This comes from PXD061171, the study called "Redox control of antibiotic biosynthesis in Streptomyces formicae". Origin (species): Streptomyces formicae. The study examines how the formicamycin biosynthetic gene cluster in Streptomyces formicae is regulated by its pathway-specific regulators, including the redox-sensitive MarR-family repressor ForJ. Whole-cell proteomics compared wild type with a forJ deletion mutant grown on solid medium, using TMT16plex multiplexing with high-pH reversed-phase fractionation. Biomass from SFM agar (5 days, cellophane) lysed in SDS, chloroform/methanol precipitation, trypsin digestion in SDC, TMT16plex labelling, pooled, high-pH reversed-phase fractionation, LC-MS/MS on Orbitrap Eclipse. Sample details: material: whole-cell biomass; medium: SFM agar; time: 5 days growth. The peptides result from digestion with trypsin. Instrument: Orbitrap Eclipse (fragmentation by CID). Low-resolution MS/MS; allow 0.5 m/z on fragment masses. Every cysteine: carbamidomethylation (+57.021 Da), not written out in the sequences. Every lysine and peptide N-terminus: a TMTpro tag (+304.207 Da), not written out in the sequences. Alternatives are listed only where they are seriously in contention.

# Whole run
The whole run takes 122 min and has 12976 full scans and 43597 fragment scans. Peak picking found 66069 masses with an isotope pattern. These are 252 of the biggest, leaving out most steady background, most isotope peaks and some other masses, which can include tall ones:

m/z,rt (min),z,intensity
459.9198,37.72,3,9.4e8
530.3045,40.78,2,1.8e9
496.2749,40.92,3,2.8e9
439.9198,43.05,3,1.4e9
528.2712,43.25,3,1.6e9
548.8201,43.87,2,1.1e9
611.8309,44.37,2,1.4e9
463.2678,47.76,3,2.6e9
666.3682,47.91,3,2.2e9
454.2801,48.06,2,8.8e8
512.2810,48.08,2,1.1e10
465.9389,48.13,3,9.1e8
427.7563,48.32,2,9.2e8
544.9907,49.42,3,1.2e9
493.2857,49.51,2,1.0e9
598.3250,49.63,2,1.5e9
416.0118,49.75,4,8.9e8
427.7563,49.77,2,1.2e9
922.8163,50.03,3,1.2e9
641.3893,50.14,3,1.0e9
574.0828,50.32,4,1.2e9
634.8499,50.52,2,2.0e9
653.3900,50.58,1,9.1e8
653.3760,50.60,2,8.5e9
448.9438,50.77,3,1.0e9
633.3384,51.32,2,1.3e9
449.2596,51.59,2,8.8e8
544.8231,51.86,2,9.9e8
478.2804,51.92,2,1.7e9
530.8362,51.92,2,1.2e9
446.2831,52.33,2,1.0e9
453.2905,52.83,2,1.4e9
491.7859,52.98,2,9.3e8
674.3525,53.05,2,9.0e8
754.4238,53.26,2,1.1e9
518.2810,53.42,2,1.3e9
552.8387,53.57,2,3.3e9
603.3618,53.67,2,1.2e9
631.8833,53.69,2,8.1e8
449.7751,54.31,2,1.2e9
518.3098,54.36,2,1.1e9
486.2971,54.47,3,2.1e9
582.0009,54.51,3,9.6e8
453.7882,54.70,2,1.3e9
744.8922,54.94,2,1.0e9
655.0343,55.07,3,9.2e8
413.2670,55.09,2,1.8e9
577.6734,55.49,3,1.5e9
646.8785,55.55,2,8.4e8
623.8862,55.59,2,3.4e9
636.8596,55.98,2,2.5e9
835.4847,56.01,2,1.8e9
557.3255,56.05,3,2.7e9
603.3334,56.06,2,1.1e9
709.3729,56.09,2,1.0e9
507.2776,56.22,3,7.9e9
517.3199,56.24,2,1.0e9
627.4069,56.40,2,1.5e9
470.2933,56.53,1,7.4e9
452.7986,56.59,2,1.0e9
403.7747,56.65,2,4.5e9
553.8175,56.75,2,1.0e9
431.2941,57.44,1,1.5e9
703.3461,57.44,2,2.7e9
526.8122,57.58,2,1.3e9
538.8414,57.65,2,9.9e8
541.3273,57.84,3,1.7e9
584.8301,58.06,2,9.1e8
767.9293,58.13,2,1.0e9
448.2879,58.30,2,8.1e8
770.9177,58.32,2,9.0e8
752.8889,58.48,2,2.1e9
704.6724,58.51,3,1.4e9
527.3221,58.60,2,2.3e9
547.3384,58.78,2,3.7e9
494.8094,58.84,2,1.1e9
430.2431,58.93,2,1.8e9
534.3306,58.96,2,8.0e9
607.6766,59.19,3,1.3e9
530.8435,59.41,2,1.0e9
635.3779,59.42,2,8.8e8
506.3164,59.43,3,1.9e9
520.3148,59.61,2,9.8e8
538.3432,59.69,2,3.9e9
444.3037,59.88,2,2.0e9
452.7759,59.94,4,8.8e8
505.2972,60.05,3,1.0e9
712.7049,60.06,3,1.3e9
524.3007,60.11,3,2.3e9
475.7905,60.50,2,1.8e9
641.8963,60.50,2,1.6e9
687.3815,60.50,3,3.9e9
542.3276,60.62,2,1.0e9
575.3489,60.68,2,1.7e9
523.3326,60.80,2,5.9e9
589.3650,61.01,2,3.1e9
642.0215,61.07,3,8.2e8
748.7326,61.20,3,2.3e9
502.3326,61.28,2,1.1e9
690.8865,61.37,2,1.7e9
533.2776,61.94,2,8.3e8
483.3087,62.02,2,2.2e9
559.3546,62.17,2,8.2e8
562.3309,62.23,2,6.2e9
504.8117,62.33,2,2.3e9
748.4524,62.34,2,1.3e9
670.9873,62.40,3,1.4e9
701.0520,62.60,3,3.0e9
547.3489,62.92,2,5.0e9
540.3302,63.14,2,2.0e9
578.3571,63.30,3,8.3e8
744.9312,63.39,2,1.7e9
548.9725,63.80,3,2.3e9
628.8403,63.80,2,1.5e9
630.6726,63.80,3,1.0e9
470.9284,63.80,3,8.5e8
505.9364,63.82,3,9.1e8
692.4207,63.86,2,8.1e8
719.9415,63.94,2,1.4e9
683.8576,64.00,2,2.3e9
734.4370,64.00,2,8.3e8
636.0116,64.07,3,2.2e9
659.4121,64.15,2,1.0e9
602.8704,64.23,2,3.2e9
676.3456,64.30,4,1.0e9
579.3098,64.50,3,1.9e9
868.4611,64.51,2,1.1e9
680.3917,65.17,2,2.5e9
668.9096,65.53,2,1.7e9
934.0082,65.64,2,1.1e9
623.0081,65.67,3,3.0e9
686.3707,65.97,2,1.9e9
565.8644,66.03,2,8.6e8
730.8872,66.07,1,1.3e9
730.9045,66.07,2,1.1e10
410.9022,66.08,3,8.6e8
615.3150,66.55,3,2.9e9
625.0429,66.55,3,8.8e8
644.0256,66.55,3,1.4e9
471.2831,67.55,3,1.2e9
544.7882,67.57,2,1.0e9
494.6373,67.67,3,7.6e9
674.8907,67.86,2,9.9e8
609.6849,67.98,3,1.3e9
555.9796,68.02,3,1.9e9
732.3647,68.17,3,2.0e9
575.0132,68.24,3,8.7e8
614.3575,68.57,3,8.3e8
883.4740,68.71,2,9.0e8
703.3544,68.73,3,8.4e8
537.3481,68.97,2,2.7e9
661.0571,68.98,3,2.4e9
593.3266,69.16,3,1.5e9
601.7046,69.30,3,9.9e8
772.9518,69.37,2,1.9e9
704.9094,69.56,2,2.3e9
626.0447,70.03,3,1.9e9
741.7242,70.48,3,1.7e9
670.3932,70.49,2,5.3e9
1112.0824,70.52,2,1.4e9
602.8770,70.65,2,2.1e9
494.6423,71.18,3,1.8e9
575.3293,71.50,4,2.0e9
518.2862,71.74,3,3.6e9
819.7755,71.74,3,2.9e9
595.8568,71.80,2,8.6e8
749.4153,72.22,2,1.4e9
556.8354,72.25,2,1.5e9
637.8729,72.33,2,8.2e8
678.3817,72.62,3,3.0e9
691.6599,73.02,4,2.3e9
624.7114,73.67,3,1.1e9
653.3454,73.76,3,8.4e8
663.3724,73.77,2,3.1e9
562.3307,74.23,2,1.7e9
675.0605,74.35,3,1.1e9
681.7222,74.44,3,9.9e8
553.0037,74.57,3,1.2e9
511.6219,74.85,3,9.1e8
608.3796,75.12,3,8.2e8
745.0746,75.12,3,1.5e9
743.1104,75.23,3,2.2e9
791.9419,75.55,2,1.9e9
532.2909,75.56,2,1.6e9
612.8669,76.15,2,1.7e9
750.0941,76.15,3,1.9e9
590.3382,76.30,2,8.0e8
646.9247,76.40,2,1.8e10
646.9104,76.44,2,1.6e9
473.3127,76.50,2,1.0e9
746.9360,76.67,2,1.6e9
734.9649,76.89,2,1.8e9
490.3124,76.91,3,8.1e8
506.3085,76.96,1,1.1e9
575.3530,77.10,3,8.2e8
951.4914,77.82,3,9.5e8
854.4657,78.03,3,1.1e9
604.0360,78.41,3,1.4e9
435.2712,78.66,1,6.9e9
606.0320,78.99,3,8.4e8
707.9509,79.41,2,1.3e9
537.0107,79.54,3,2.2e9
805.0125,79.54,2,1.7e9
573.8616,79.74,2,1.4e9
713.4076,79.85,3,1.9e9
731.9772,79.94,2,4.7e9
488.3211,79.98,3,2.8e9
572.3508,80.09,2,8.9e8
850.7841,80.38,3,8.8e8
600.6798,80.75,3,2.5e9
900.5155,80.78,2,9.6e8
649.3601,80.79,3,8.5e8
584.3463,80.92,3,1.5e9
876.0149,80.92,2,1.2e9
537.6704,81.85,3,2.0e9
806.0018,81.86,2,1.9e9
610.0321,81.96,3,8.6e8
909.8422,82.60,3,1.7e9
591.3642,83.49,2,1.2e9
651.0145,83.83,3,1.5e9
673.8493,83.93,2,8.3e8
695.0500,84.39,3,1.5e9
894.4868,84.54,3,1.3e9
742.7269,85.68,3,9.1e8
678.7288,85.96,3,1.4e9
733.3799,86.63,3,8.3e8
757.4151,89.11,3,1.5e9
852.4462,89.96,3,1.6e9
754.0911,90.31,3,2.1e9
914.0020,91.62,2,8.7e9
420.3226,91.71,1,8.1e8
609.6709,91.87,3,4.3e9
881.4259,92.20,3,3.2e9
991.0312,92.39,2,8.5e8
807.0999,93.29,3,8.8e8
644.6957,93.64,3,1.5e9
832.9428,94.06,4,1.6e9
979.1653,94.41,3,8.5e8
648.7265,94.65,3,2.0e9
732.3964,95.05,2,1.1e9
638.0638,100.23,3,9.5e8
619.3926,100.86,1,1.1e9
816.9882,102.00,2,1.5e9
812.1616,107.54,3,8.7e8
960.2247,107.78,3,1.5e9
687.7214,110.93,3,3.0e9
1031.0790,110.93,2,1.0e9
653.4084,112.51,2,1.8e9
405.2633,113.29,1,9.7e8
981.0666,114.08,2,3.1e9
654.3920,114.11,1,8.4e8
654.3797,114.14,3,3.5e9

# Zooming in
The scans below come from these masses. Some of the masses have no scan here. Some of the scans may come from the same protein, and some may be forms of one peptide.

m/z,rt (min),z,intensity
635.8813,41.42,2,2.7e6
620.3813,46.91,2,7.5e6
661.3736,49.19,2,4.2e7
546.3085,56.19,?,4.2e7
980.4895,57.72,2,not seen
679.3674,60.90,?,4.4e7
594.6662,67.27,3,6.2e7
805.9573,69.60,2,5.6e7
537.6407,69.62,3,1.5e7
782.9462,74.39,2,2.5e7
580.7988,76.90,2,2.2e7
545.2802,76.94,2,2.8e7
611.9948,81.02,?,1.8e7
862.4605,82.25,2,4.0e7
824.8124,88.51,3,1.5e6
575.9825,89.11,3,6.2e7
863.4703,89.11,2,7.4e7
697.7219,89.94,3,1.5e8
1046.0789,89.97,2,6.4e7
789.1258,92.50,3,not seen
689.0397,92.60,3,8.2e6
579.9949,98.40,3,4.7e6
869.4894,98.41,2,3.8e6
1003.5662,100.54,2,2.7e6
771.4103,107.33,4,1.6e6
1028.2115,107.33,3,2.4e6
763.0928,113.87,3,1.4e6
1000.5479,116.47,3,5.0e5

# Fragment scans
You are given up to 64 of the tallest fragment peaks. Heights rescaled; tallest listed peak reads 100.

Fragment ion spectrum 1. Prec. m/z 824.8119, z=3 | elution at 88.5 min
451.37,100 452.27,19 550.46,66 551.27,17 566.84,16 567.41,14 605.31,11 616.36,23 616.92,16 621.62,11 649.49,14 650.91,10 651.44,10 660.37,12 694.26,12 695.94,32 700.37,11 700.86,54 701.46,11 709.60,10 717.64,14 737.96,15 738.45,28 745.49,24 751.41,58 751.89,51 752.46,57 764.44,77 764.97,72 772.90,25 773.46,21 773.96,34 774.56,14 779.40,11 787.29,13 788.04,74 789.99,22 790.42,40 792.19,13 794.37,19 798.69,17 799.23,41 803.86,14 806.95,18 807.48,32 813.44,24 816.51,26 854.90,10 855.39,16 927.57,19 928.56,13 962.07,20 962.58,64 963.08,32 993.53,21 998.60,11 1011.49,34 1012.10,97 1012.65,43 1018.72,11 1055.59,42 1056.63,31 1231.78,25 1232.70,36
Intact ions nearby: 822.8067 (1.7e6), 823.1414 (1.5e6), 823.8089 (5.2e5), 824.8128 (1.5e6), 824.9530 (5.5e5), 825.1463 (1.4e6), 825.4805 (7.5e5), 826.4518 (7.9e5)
Candidate sequences: {"ADLIVTTGGVSVGAYDVVK": "medium", "ADLLVTTGGVSVGAYDVVK": "very low"}
Leucine and isoleucine cannot be told apart here.
From: Molybdopterin molybdenumtransferase (KY5_3382c, A0A291Q9C8)
Fragment annotation under the best match:
y1: 451.37
y4: 764.44
y2: 550.46
y7: 1055.59
b18(2+): 1011.49
y7 iso1: 1056.63
b5: 816.51
b10: 1231.78
b10(2+): 616.36
b14(2+): 773.46
b17(2+): 962.07
y5: 927.57
y1 iso1: 452.27
y2 iso1: 551.27
b9(2+): 566.84
b13(2+): 737.96
y3: 649.49
y5 iso1: 928.56
b11(2+): 660.37
y9(2+): 621.62
y6: 998.60
b7: 1018.72
b15(2+): 854.90
b11-H2O(2+): 650.91
b12(2+): 709.60

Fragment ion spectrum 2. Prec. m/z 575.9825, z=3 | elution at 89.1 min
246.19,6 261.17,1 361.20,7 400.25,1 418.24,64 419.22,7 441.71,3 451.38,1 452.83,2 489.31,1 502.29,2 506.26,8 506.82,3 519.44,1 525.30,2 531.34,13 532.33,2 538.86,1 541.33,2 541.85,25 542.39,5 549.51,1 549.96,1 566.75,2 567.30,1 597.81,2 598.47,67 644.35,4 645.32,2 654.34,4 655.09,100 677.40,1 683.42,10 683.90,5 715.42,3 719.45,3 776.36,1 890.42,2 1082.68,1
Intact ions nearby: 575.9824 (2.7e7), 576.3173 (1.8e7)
Candidate sequences: {"TLAEYEALLGDAR": "high"}
From: O-methyltransferase (KY5_6675, A0A291QJR9)
Fragment annotation:
b9(2+): 655.09
b8(2+): 598.47
y4: 418.24
b7(2+): 541.85
y5: 531.34
b10(2+): 683.42
b6(2+): 506.26
y4 iso1: 419.22
y3: 361.20
y2: 246.19
y6: 644.35
b4: 719.45
y7: 715.42
y5 iso1: 532.33
b2-NH3: 502.29
y6 iso1: 645.32

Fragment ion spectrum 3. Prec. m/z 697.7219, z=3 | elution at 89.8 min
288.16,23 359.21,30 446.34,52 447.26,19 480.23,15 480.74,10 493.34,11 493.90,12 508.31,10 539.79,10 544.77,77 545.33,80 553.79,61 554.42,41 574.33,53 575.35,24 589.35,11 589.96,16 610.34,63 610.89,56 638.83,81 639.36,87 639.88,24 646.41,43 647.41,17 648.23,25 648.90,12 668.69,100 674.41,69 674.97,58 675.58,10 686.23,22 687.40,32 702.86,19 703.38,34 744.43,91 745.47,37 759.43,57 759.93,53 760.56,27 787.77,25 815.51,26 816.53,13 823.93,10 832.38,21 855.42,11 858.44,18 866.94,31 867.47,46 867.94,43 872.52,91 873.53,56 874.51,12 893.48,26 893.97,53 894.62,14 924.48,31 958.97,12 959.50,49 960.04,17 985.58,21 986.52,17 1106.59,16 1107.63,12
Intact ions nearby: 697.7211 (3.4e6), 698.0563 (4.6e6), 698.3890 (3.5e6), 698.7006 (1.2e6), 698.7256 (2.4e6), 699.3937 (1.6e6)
Candidate sequences: {"VGNAPDTFLGAGLQSALR": "high"}
From: NADH-dependent dehydrogenase (KY5_0820, A0A291Q2V0)
Fragment annotation:
y9: 872.52
y7: 744.43
b10(2+): 638.83
b11(2+): 674.41
b9(2+): 610.34
y9 iso1: 873.53
y5: 574.33
y4: 446.34
b7: 959.50
b4: 646.41
y7 iso1: 745.47
y6: 687.40
b15(2+): 866.94
y3: 359.21
y8: 815.51
b16-H2O(2+): 893.48
y2: 288.16
y10: 985.58
b12(2+): 702.86
y4 iso1: 447.26
b6: 858.44
b4 iso1: 647.41
y10 iso1: 986.52
b8: 1106.59
y8 iso1: 816.53
b8 iso1: 1107.63
b17(2+): 958.97
y10(2+): 493.34
b14(2+): 823.93

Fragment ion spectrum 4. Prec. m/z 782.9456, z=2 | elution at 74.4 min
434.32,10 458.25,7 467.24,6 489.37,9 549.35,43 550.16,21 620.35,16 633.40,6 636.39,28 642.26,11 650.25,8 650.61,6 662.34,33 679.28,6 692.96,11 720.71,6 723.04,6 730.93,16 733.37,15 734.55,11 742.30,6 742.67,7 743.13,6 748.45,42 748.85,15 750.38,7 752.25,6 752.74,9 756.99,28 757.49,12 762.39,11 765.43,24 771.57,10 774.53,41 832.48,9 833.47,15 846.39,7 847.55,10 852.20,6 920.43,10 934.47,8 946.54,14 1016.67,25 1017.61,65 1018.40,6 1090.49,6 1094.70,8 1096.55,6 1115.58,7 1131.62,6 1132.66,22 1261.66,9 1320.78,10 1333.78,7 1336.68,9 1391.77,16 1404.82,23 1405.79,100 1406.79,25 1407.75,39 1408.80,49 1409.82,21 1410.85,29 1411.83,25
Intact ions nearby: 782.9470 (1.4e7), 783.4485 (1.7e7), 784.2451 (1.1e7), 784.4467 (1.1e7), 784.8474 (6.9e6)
Candidate sequences: {"EDALLSSSLVAR": "medium"}
From: histidine kinase (KY5_1134c, A0A291Q3G5), if the peptide is right
Fragment annotation:
b2: 549.35
y10: 1016.67
b2 iso1: 550.16
b3: 620.35
b4: 733.37
b1: 434.32
y8: 832.48
b5: 846.39
y4: 458.25
y11: 1131.62

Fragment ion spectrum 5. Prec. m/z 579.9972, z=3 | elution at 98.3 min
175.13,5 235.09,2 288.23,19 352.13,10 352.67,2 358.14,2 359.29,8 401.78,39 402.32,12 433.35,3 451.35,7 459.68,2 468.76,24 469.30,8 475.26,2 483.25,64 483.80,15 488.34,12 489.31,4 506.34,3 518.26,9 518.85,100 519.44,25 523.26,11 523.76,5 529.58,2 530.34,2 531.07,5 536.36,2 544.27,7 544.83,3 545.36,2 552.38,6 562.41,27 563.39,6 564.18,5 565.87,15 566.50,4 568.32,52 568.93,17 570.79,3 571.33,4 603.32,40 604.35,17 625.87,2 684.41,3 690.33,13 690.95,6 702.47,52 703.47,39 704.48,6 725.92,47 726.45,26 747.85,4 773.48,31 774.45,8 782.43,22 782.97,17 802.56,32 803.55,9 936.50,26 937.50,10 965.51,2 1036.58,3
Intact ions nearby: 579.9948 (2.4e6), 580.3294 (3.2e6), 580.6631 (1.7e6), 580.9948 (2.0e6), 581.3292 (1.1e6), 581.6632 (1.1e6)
Candidate sequences: {"AVEVVYAVDEALR": "high"}
From: Cytochrome-C3 hydrogenase alpha chain (KY5_7225, A0A291QLA7)
Fragment annotation:
b6(2+): 483.25
y6: 702.47
b11(2+): 725.92
y5: 603.32
b5(2+): 401.78
b5: 802.56
y7: 773.48
y8: 936.50
y8(2+): 468.76
b12(2+): 782.43
y2: 288.23
b10(2+): 690.33
y4: 488.34
y6(2+) or b4(2+): 352.13
y8 iso1: 937.50
b5 iso1: 803.55
y9(2+): 518.26
y7 iso1: 774.45
y3: 359.29
y1: 175.13
y4 iso1: 489.31
y6-H2O: 684.41
b7: 1036.58
b9(2+): 625.87
b6: 965.51

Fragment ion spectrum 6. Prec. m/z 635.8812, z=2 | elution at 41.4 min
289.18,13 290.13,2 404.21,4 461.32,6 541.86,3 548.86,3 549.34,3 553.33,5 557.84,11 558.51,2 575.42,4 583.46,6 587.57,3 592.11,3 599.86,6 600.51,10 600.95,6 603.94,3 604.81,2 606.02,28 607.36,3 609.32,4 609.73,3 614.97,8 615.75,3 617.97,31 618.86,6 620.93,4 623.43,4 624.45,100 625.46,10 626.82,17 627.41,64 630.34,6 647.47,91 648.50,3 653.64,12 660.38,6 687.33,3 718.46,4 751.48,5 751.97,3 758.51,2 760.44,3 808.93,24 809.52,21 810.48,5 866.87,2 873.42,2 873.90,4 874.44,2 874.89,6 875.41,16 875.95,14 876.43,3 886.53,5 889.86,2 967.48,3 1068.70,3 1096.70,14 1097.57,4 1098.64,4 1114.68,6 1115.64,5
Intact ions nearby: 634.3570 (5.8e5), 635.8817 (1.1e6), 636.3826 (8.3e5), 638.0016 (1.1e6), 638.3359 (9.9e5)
Candidate sequences: {"RADAPAPLR": "fairly high"}
From: O-methyltransferase (KY5_6675, A0A291QJR9)
Fragment annotation:
y6: 624.45
b3: 647.47
p-H2O(2+): 626.82
b8: 1096.70
y6 iso1: 625.46
b3-NH3: 630.34
b1: 461.32
y5: 553.33
b6: 886.53
b4: 718.46
b8 iso1: 1097.57
b3 iso1: 648.50
y6-NH3: 607.36

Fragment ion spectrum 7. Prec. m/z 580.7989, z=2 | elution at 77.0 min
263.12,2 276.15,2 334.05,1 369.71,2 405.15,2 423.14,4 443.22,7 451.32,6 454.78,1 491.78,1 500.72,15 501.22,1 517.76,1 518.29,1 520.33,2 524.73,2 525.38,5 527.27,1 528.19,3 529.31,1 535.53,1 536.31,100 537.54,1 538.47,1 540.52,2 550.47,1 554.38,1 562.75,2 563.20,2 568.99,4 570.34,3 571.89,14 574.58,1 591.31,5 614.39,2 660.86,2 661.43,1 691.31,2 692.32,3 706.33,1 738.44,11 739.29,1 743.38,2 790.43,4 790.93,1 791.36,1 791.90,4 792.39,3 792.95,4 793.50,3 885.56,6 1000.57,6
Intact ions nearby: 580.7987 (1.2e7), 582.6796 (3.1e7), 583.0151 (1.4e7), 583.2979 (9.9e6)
Candidate sequences: {"SGAAFFDAA": "high"}
From: O-methyltransferase (KY5_6675, A0A291QJR9)
Fragment annotation:
p-H2O(2+): 571.89
b5: 738.44
b6: 885.56
b7: 1000.57
b4: 591.31
y4: 423.14
y5: 570.34
y4-H2O: 405.15
y3: 276.15
b5 iso1: 739.29

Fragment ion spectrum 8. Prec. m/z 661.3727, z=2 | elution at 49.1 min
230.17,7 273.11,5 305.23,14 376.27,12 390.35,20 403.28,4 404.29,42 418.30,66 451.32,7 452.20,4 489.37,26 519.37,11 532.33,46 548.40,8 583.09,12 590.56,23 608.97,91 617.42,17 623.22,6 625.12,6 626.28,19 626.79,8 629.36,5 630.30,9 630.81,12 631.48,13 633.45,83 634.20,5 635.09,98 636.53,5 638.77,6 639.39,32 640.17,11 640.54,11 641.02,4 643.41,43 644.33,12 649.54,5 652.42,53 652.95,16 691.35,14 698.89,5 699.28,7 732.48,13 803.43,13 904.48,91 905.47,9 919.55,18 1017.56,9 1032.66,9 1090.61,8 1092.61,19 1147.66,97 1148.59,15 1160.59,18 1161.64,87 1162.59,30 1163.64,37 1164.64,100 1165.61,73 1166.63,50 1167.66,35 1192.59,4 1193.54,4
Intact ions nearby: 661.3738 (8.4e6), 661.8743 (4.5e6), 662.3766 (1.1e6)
Candidate sequences: {"ITATGGNIDR": "high"}
From: Phosphoserine phosphatase (KY5_1712, A0A291Q4M7)
Fragment annotation:
b9: 1147.66
y9: 904.48
b1: 418.30
p-H2O(2+): 652.42
b3: 590.56
a1: 390.35
b7: 919.55
b9 iso1: 1148.59
b4: 691.35
y8: 803.43
y6: 631.48
y7: 732.48
b2: 519.37
b8: 1032.66
y9 iso1: 905.47
y2-NH3: 273.11
y3: 403.28

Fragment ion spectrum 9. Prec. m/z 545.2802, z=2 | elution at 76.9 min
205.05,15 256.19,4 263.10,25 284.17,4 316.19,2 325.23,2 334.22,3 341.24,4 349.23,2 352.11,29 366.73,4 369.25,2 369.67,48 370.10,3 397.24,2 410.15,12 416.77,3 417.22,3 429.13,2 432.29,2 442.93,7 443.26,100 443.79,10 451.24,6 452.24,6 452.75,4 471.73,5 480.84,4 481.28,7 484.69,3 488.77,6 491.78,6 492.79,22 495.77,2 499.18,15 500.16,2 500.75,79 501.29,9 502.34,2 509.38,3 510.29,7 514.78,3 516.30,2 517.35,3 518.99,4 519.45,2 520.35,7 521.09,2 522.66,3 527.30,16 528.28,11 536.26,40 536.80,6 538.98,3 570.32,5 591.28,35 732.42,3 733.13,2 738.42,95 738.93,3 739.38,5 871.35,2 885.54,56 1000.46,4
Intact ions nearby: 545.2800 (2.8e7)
Against scan 7, this peptide measures about 71.04 Da lighter. The peaks in common include scan 7's b4, b5, b6 and b7. Shifted by that mass: that scan's y3 to 205.05 (y2 here), y4 to 352.11 (y3 here), y5 to 499.18 (y4 here).
Candidate sequences: {"SGAAFFDA": "high"}
From: O-methyltransferase (KY5_6675, A0A291QJR9)
Fragment annotation:
b5: 738.42
b6: 885.54
p-H2O(2+): 536.26
b4: 591.28
y3: 352.11
y2: 205.05
y4: 499.18
b3: 520.35
y5: 570.32
b7: 1000.46
y4 iso1: 500.16

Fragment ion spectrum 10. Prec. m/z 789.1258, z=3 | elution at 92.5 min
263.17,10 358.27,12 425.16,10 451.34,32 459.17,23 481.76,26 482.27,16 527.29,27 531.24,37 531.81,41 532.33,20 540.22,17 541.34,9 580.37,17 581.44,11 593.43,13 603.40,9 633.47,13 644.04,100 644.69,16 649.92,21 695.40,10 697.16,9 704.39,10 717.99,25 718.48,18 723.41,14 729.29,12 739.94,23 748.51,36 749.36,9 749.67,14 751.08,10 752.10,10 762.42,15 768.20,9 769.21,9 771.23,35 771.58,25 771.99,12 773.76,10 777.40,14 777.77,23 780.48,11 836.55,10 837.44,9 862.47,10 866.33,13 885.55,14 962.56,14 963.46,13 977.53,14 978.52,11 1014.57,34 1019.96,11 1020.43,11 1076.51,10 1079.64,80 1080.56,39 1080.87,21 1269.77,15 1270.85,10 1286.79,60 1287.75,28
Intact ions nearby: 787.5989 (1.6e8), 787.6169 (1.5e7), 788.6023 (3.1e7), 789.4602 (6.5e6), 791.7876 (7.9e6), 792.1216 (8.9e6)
Candidate sequences: {"NLTFVTVPVIDNPAEK": "high"}
From: Cell envelope-associated transcriptional attenuator LytR-CpsA-Psr (KY5_3208, A0A291Q9M8)
Fragment annotation:
y9(2+): 644.04
b7: 1079.64
y9: 1286.79
b7 iso1: 1080.56
y4: 748.51
y1: 451.34
y9 iso1: 1287.75
y2: 580.37
b4-H2O: 762.42
b6-H2O: 962.56
y6: 977.53
b3 or y3-H2O: 633.47
b4: 780.48
y6 iso1: 978.52
b10(2+): 695.40
y5: 862.47
y4 iso1: 749.36

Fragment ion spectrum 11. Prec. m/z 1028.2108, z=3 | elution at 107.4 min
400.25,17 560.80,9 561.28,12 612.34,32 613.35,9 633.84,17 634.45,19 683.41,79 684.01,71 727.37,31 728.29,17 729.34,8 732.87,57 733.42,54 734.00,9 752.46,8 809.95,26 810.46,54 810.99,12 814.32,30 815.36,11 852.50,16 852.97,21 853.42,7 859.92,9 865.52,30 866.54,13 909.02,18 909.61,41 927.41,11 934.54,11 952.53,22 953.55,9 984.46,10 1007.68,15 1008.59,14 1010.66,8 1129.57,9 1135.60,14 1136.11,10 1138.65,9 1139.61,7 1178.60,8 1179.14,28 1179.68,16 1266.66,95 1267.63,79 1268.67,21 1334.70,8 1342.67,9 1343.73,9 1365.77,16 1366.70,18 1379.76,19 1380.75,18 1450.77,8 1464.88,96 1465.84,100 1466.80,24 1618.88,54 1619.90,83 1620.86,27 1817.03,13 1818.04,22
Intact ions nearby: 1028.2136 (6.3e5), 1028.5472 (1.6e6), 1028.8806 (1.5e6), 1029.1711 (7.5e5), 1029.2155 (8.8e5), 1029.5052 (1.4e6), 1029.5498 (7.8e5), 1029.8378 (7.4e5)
Candidate sequences: {"DQFGLSWQVVPAALPELLSDPDPQR": "high"}
From: 3-demethylubiquinone-9 3-methyltransferase (KY5_0286, A0A291Q1D8)
Fragment annotation:
b10 iso1: 1465.84
b10: 1464.88
y11 or b8: 1266.66
b9(2+): 683.41
b10(2+): 732.87
y15: 1618.88
y5: 612.34
y6: 727.37
b5: 865.52
y7: 814.32
b19(2+): 1179.14
y15(2+): 809.95
b6: 952.53
y12: 1379.76
y17(2+) or b14(2+): 909.02
y12 iso1: 1380.75
y11(2+) or b8(2+): 633.84
y6 iso1: 728.29
y3: 400.25
b13(2+): 852.50
b9: 1365.77
b18(2+): 1135.60
b5 iso1: 866.54
y17 or b14: 1817.03
y7 iso1: 815.36
b6-H2O: 934.54
y8: 927.41
b7: 1138.65
b22(2+): 1342.67
b6 iso1: 953.55
y16(2+): 859.92
y5 iso1: 613.35
b4: 752.46
y13: 1450.77
b7 iso1: 1139.61

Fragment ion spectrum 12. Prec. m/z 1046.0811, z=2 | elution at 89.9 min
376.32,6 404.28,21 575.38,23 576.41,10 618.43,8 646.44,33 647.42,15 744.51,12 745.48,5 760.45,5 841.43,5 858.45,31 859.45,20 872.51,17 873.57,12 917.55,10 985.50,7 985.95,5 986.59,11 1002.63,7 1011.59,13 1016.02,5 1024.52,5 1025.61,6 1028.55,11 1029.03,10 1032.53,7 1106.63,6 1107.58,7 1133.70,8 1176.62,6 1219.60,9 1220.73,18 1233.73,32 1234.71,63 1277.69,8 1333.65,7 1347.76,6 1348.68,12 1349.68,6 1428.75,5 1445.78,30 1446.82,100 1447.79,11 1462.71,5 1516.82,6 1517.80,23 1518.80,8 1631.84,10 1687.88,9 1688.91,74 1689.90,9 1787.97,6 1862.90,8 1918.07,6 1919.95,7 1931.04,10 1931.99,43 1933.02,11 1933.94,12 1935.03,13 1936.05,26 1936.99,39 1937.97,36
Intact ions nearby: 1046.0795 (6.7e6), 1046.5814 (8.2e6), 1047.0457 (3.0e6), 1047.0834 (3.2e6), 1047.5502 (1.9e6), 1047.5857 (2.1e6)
The same neutral mass as scan 3, in a different charge state and at about the same time. Shared peaks include that scan's b4, b6, b8, y7, y9 and y10.
Candidate sequences: {"VGNAPDTFLGAGLQSALR": "high"}
From: NADH-dependent dehydrogenase (KY5_0820, A0A291Q2V0)
Fragment annotation:
b4: 646.44
y12: 1233.73
b6: 858.45
y14: 1445.78
b3: 575.38
b13: 1517.80
b1: 404.28
b6 iso1: 859.45
y9: 872.51
b4 iso1: 647.42
y13: 1348.68
y7: 744.51
y9 iso1: 873.57
b3 iso1: 576.41
b9: 1219.60
y17: 1687.88
a4: 618.43
b13 iso1: 1518.80
y10: 985.50
b11: 1347.76
y13 iso1: 1349.68
y15: 1516.82
a1: 376.32
b8: 1106.63
b6-NH3: 841.43
y7 iso1: 745.48
y14-NH3: 1428.75

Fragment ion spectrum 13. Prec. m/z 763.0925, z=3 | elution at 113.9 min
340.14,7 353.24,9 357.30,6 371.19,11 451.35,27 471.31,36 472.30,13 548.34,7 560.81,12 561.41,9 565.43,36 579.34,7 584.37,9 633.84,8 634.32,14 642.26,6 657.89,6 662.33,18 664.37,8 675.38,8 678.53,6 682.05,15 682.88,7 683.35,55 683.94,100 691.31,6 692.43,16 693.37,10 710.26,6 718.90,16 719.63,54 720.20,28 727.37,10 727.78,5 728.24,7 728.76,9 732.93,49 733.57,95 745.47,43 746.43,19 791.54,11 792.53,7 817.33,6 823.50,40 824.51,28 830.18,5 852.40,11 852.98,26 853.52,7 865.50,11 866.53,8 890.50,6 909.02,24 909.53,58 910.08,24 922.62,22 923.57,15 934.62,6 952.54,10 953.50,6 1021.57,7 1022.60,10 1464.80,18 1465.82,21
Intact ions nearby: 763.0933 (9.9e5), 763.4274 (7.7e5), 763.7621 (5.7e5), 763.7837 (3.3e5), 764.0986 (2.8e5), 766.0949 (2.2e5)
Against scan 11, the neutral mass is about 795.35 Da lighter. Shared peaks include that scan's b5, b6, b9(2+), b10, b10(2+) and b13(2+). Shifted by that mass: that scan's y12 to 584.37 (y5 here), y15 to 823.50 (y8 here).
Candidate sequences: {"DQFGLSWQVVPAALPELL": "fairly high"}
From: 3-demethylubiquinone-9 3-methyltransferase (KY5_0286, A0A291Q1D8)
Fragment annotation:
b9(2+): 683.35
b10(2+): 732.93
y8: 823.50
y4: 471.31
b14(2+): 909.02
y9: 922.62
b10: 1464.80
y9 iso1: 923.57
y4 iso1: 472.30
b5: 865.50
b13(2+): 852.40
b6: 952.54
y5: 584.37
b5 iso1: 866.53
y10: 1021.57
b2: 548.34
b12(2+): 817.33
b6 iso1: 953.50

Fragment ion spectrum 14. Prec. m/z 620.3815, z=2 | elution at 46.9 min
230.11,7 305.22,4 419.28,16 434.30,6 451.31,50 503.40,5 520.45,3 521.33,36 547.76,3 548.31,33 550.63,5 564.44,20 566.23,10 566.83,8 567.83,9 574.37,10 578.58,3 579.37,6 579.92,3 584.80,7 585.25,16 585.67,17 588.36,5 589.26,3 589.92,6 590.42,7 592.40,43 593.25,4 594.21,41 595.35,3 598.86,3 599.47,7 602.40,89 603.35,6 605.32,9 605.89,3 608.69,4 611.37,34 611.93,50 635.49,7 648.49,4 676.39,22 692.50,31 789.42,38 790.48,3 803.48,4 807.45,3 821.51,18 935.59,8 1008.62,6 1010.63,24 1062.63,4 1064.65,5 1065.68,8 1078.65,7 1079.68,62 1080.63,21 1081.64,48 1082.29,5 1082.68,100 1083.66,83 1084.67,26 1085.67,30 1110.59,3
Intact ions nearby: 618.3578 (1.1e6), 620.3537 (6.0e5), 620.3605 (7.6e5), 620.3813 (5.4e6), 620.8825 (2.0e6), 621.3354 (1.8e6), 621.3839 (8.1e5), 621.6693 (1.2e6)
Candidate sequences: not identified

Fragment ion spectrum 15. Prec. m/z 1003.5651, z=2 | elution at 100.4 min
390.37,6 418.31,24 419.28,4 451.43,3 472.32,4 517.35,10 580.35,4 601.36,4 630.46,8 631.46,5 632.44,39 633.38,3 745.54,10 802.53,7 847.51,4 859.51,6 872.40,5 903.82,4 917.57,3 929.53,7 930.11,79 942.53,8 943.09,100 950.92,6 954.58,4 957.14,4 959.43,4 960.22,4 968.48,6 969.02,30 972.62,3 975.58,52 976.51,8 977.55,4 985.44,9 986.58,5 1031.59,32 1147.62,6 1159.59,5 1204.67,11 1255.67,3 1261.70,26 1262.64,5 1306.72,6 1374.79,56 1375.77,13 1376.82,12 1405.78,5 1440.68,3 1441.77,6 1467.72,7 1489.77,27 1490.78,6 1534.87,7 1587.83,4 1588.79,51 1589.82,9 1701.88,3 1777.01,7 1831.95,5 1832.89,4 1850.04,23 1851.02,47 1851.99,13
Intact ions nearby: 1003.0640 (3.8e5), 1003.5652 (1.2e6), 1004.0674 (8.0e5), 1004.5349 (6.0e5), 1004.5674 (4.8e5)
Candidate sequences: {"LVDLGGGDGAFVELALR": "high"}
From: O-methyltransferase (KY5_6675, A0A291QJR9)
Fragment annotation:
y14: 1374.79
y9: 975.58
y16: 1588.79
b3: 632.44
b8: 1031.59
y15: 1489.77
y13: 1261.70
b1: 418.31
y14 iso1: 1375.77
y12: 1204.67
b4: 745.54
b2: 517.35
y16 iso1: 1589.82
y9 iso1: 976.51
b5: 802.53
b13: 1534.87
a1: 390.37
y15 iso1: 1490.78
y11: 1147.62
b11: 1306.72
b6: 859.51
b10: 1159.59
y13 iso1: 1262.64
b12: 1405.78
b16: 1831.95
b1 iso1: 419.28
y7: 847.51
y4: 472.32
y5: 601.36
b16 iso1: 1832.89
b3 iso1: 633.38

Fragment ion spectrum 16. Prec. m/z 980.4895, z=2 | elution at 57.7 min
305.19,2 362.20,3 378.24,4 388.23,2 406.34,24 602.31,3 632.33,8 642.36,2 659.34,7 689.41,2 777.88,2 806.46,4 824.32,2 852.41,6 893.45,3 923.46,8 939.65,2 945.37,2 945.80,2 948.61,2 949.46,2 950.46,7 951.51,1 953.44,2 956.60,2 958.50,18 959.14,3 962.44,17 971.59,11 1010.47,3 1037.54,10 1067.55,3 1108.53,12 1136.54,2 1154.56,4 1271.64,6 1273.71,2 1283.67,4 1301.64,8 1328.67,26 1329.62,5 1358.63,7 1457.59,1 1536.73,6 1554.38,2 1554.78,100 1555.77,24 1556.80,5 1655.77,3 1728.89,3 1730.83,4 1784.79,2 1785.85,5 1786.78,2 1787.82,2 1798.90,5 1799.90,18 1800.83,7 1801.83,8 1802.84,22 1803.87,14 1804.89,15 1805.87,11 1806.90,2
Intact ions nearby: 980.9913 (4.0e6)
Candidate sequences: {"TPEGYASGSFGPTTAGR": "high"}
From: Fumarate hydratase class I (J4032_05645, A0ABY3WFX1)
Fragment annotation:
y16: 1554.78
y14: 1328.67
b1: 406.34
y16 iso1: 1555.77
y12: 1108.53
p-H2O(2+): 971.59
y11: 1037.54
b10: 1301.64
b3: 632.33
b6: 923.46
b11: 1358.63
y7: 659.34
y10: 950.46
b5: 852.41
y16-H2O: 1536.73
y13: 1271.64
b16: 1785.85
y14 iso1: 1329.62
b13: 1556.80
a1: 378.24
b9: 1154.56
y8: 806.46
b10-H2O: 1283.67
b7: 1010.47
y6: 602.31
y9: 893.45
b15: 1728.89
b8: 1067.55
a5: 824.32
b4: 689.41
y7-NH3: 642.36
b9-H2O: 1136.54
b16 iso1: 1786.78
y10 iso1: 951.51

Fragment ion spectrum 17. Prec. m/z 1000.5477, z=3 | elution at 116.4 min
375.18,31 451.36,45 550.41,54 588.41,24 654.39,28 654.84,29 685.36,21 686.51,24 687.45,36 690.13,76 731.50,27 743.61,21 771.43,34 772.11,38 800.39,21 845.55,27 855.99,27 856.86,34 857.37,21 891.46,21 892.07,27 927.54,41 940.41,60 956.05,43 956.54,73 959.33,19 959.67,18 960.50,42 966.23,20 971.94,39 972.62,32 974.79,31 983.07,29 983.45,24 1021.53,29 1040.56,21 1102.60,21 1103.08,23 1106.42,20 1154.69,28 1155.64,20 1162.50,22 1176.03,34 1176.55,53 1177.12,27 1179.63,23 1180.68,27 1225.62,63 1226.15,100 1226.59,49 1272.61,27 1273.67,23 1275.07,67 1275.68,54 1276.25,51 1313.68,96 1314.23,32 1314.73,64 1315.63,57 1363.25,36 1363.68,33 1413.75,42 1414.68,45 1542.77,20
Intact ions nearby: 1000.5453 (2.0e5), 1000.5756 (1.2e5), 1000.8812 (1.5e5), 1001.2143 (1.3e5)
Candidate sequences: {"ITAGLFDTLAAYSVDVVDIEQVVTR": "fairly high"}
From: Phosphoserine phosphatase (KY5_1712, A0A291Q4M7)
Fragment annotation:
b22(2+): 1313.68
b24(2+): 1413.75
b16(2+): 971.94
b12(2+): 771.43
y3: 375.18
b17(2+): 1021.53
b10(2+): 654.39
y6: 731.50
y11: 1272.61
y12(2+): 686.51
y11 iso1: 1273.67
y9-H2O: 1040.56
y8: 959.33

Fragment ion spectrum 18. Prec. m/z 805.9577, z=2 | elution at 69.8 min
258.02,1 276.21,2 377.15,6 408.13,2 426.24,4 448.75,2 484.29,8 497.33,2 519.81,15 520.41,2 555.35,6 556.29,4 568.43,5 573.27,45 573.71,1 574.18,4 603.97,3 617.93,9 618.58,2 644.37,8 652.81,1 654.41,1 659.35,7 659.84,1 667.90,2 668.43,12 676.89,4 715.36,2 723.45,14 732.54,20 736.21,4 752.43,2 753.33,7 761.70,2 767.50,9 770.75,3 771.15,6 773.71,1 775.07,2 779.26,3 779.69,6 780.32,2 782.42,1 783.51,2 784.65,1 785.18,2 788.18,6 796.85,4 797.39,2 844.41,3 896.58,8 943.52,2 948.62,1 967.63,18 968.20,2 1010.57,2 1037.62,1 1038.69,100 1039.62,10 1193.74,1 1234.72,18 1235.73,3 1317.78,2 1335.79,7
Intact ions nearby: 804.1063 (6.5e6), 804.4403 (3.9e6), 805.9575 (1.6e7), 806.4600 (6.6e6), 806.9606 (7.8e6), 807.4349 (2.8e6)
Candidate sequences: {"LHLVEAAPVTQE": "high"}
From: O-methyltransferase (KY5_6675, A0A291QJR9)
Fragment annotation:
b7: 1038.69
y5: 573.27
b11(2+): 732.54
b6: 967.63
b9: 1234.72
b7(2+): 519.81
b11-H2O(2+): 723.45
b3: 668.43
b7 iso1: 1039.62
b4: 767.50
b9(2+): 617.93
y6: 644.37
b5: 896.58
b6(2+): 484.29
b10: 1335.79
y3: 377.15
b2: 555.35
b8(2+): 568.43
p-H2O(2+): 796.85
y8: 844.41
b9 iso1: 1235.73
b10-H2O: 1317.78

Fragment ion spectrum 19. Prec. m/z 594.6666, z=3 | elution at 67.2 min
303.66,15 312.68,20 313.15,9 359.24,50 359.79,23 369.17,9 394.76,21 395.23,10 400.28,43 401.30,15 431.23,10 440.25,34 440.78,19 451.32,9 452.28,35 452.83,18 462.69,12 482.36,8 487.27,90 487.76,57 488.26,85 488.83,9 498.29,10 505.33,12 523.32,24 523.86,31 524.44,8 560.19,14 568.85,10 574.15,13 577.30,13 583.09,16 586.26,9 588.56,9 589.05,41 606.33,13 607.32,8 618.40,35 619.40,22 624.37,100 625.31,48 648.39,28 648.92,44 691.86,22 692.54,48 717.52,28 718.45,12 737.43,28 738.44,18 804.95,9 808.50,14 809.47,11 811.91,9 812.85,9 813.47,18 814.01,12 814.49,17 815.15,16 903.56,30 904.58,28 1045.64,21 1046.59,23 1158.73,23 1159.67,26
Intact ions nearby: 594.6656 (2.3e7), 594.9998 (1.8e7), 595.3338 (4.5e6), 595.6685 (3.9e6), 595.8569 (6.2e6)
Candidate sequences: {"AELVADAALHSPAGR": "high"}
From: Molybdopterin molybdenumtransferase (KY5_3382c, A0A291Q9C8)
Fragment annotation:
y6: 624.37
y5: 487.27
b7(2+): 487.76
y6 iso1: 625.31
y4: 400.28
p-H2O(3+): 589.05
b3: 618.40
y9(2+): 440.25
b6: 903.56
b4: 717.52
y7: 737.43
b10(2+): 648.39
b8(2+): 523.32
b9: 1158.73
b11(2+): 691.86
b8: 1045.64
y6(2+): 312.68
y12(2+): 583.09
y4 iso1: 401.30
y8: 808.50
y6-H2O: 606.33
b2: 505.33
b4 iso1: 718.45
y7(2+): 369.17

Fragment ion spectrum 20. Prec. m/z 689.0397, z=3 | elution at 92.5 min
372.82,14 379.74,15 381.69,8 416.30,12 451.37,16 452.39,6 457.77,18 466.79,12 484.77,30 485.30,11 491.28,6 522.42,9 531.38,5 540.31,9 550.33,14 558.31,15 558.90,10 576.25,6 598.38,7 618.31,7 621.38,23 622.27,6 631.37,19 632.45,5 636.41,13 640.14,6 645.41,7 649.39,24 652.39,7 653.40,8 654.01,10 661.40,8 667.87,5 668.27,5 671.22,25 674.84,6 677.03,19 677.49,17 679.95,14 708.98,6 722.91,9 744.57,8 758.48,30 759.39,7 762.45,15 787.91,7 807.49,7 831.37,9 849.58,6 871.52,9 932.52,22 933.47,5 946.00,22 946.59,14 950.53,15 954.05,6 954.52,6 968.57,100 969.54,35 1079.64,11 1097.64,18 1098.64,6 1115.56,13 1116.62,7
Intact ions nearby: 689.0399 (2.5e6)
Candidate sequences: {"ADGTLSTFPLHAFLDR": "high"}
From: Cytochrome-C3 hydrogenase alpha chain (KY5_7225, A0A291QLA7)
Fragment annotation:
y8: 968.57
y8 iso1: 969.54
y8(2+): 484.77
y6 or b12(2+): 758.48
b4: 649.39
y5: 621.38
b15(2+): 946.00
b7-H2O: 932.52
b4-H2O: 631.37
b8: 1097.64
b5: 762.45
y9(2+): 558.31
y6(2+): 379.74
b7: 950.53
y4: 550.33
y9: 1115.56
b8-H2O: 1079.64
b11(2+): 722.91
y7: 871.52
b8-H2O(2+): 540.31
y11(2+): 652.39
y9 iso1: 1116.62
b10-H2O(2+): 645.41
y14(2+): 787.91
b2: 491.28
b6: 849.58
y12(2+): 708.98
y5 iso1: 622.27
b7-H2O iso1: 933.47
b4-H2O iso1: 632.45

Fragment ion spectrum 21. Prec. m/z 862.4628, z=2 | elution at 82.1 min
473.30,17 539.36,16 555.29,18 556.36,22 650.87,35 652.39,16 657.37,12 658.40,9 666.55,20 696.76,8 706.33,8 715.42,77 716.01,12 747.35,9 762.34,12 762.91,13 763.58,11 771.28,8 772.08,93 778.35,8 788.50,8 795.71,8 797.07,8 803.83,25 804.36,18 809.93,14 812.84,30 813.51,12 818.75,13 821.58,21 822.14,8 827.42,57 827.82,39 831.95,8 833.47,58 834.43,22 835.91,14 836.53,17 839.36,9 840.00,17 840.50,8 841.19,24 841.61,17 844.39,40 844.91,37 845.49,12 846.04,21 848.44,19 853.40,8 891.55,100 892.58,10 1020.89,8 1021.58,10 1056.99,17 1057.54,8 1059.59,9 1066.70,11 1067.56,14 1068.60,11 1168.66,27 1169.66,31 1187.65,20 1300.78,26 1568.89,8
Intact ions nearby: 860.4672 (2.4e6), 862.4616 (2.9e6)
Candidate sequences: {"NTGSNLPAQIELY": "fairly high"}
From: Fumarate hydratase class I (J4032_05645, A0ABY3WFX1)
Fragment annotation:
b6: 891.55
y7: 833.47
b9-H2O: 1169.66
b10: 1300.78
y7 iso1: 834.43
b9: 1187.65
b6 iso1: 892.58
b8: 1059.59
b5: 778.35
p-H2O(2+): 853.40

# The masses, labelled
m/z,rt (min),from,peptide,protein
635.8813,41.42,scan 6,RADAPAPLR,O-methyltransferase (A0A291QJR9)
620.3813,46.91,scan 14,unlabelled,-
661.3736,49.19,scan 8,ITATGGNIDR,Phosphoserine phosphatase (A0A291Q4M7)
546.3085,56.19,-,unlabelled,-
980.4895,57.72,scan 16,TPEGYASGSFGPTTAGR,Fumarate hydratase class I (A0ABY3WFX1)
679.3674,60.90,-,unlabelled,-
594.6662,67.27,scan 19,AELVADAALHSPAGR,Molybdopterin molybdenumtransferase (A0A291Q9C8)
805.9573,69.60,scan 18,LHLVEAAPVTQE,O-methyltransferase (A0A291QJR9)
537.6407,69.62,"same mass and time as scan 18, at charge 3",LHLVEAAPVTQE,O-methyltransferase (A0A291QJR9)
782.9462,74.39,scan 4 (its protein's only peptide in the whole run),EDALLSSSLVAR (uncertain),"histidine kinase (A0A291Q3G5), if the peptide is right (rests on one peptide)"
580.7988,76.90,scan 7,SGAAFFDAA,O-methyltransferase (A0A291QJR9)
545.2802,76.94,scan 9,SGAAFFDA,O-methyltransferase (A0A291QJR9)
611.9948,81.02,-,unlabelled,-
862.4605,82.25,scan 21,NTGSNLPAQIELY,Fumarate hydratase class I (A0ABY3WFX1)
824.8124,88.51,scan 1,ADLIVTTGGVSVGAYDVVK (I or L uncertain),Molybdopterin molybdenumtransferase (A0A291Q9C8)
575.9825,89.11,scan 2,TLAEYEALLGDAR,O-methyltransferase (A0A291QJR9)
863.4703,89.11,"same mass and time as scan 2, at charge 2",TLAEYEALLGDAR,O-methyltransferase (A0A291QJR9)
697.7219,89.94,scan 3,VGNAPDTFLGAGLQSALR,NADH-dependent dehydrogenase (A0A291Q2V0)
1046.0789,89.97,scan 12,VGNAPDTFLGAGLQSALR,NADH-dependent dehydrogenase (A0A291Q2V0)
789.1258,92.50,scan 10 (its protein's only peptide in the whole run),NLTFVTVPVIDNPAEK,Cell envelope-associated transcriptional attenuator LytR-CpsA-Psr (A0A291Q9M8) (rests on one peptide)
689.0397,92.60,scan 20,ADGTLSTFPLHAFLDR,Cytochrome-C3 hydrogenase alpha chain (A0A291QLA7)
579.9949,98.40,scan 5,AVEVVYAVDEALR,Cytochrome-C3 hydrogenase alpha chain (A0A291QLA7)
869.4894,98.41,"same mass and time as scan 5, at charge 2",AVEVVYAVDEALR,Cytochrome-C3 hydrogenase alpha chain (A0A291QLA7)
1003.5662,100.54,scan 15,LVDLGGGDGAFVELALR,O-methyltransferase (A0A291QJR9)
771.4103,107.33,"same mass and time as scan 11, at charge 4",DQFGLSWQVVPAALPELLSDPDPQR,3-demethylubiquinone-9 3-methyltransferase (A0A291Q1D8)
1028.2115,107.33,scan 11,DQFGLSWQVVPAALPELLSDPDPQR,3-demethylubiquinone-9 3-methyltransferase (A0A291Q1D8)
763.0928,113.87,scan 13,DQFGLSWQVVPAALPELL,3-demethylubiquinone-9 3-methyltransferase (A0A291Q1D8)
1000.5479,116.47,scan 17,ITAGLFDTLAAYSVDVVDIEQVVTR,Phosphoserine phosphatase (A0A291Q4M7)

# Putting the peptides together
- Scans 1 and 19: 2 peptides of Molybdopterin molybdenumtransferase (KY5_3382c, A0A291Q9C8). These scans cover residues 275-293 and 377-391 of its 448 residues.
- Scans 2, 6, 7, 9, 15 and 18: 6 peptides of O-methyltransferase (KY5_6675, A0A291QJR9). These scans cover residues 87-95, 152-160, 172-188, 301-313 and 330-341 of its 341 residues.
- Scans 5 and 20: 2 peptides of Cytochrome-C3 hydrogenase alpha chain (KY5_7225, A0A291QLA7). These scans cover residues 235-250 and 319-331 of its 443 residues.
- Scans 8 and 17: 2 peptides of Phosphoserine phosphatase (KY5_1712, A0A291Q4M7). These scans cover residues 27-51 and 124-133 of its 404 residues.
- Scans 11 and 13: 2 peptides of 3-demethylubiquinone-9 3-methyltransferase (KY5_0286, A0A291Q1D8). These scans cover residues 107-131 of its 158 residues.
- Scans 16 and 21: 2 peptides of Fumarate hydratase class I (J4032_05645, A0ABY3WFX1). These scans cover residues 160-172 and 430-446 of its 559 residues.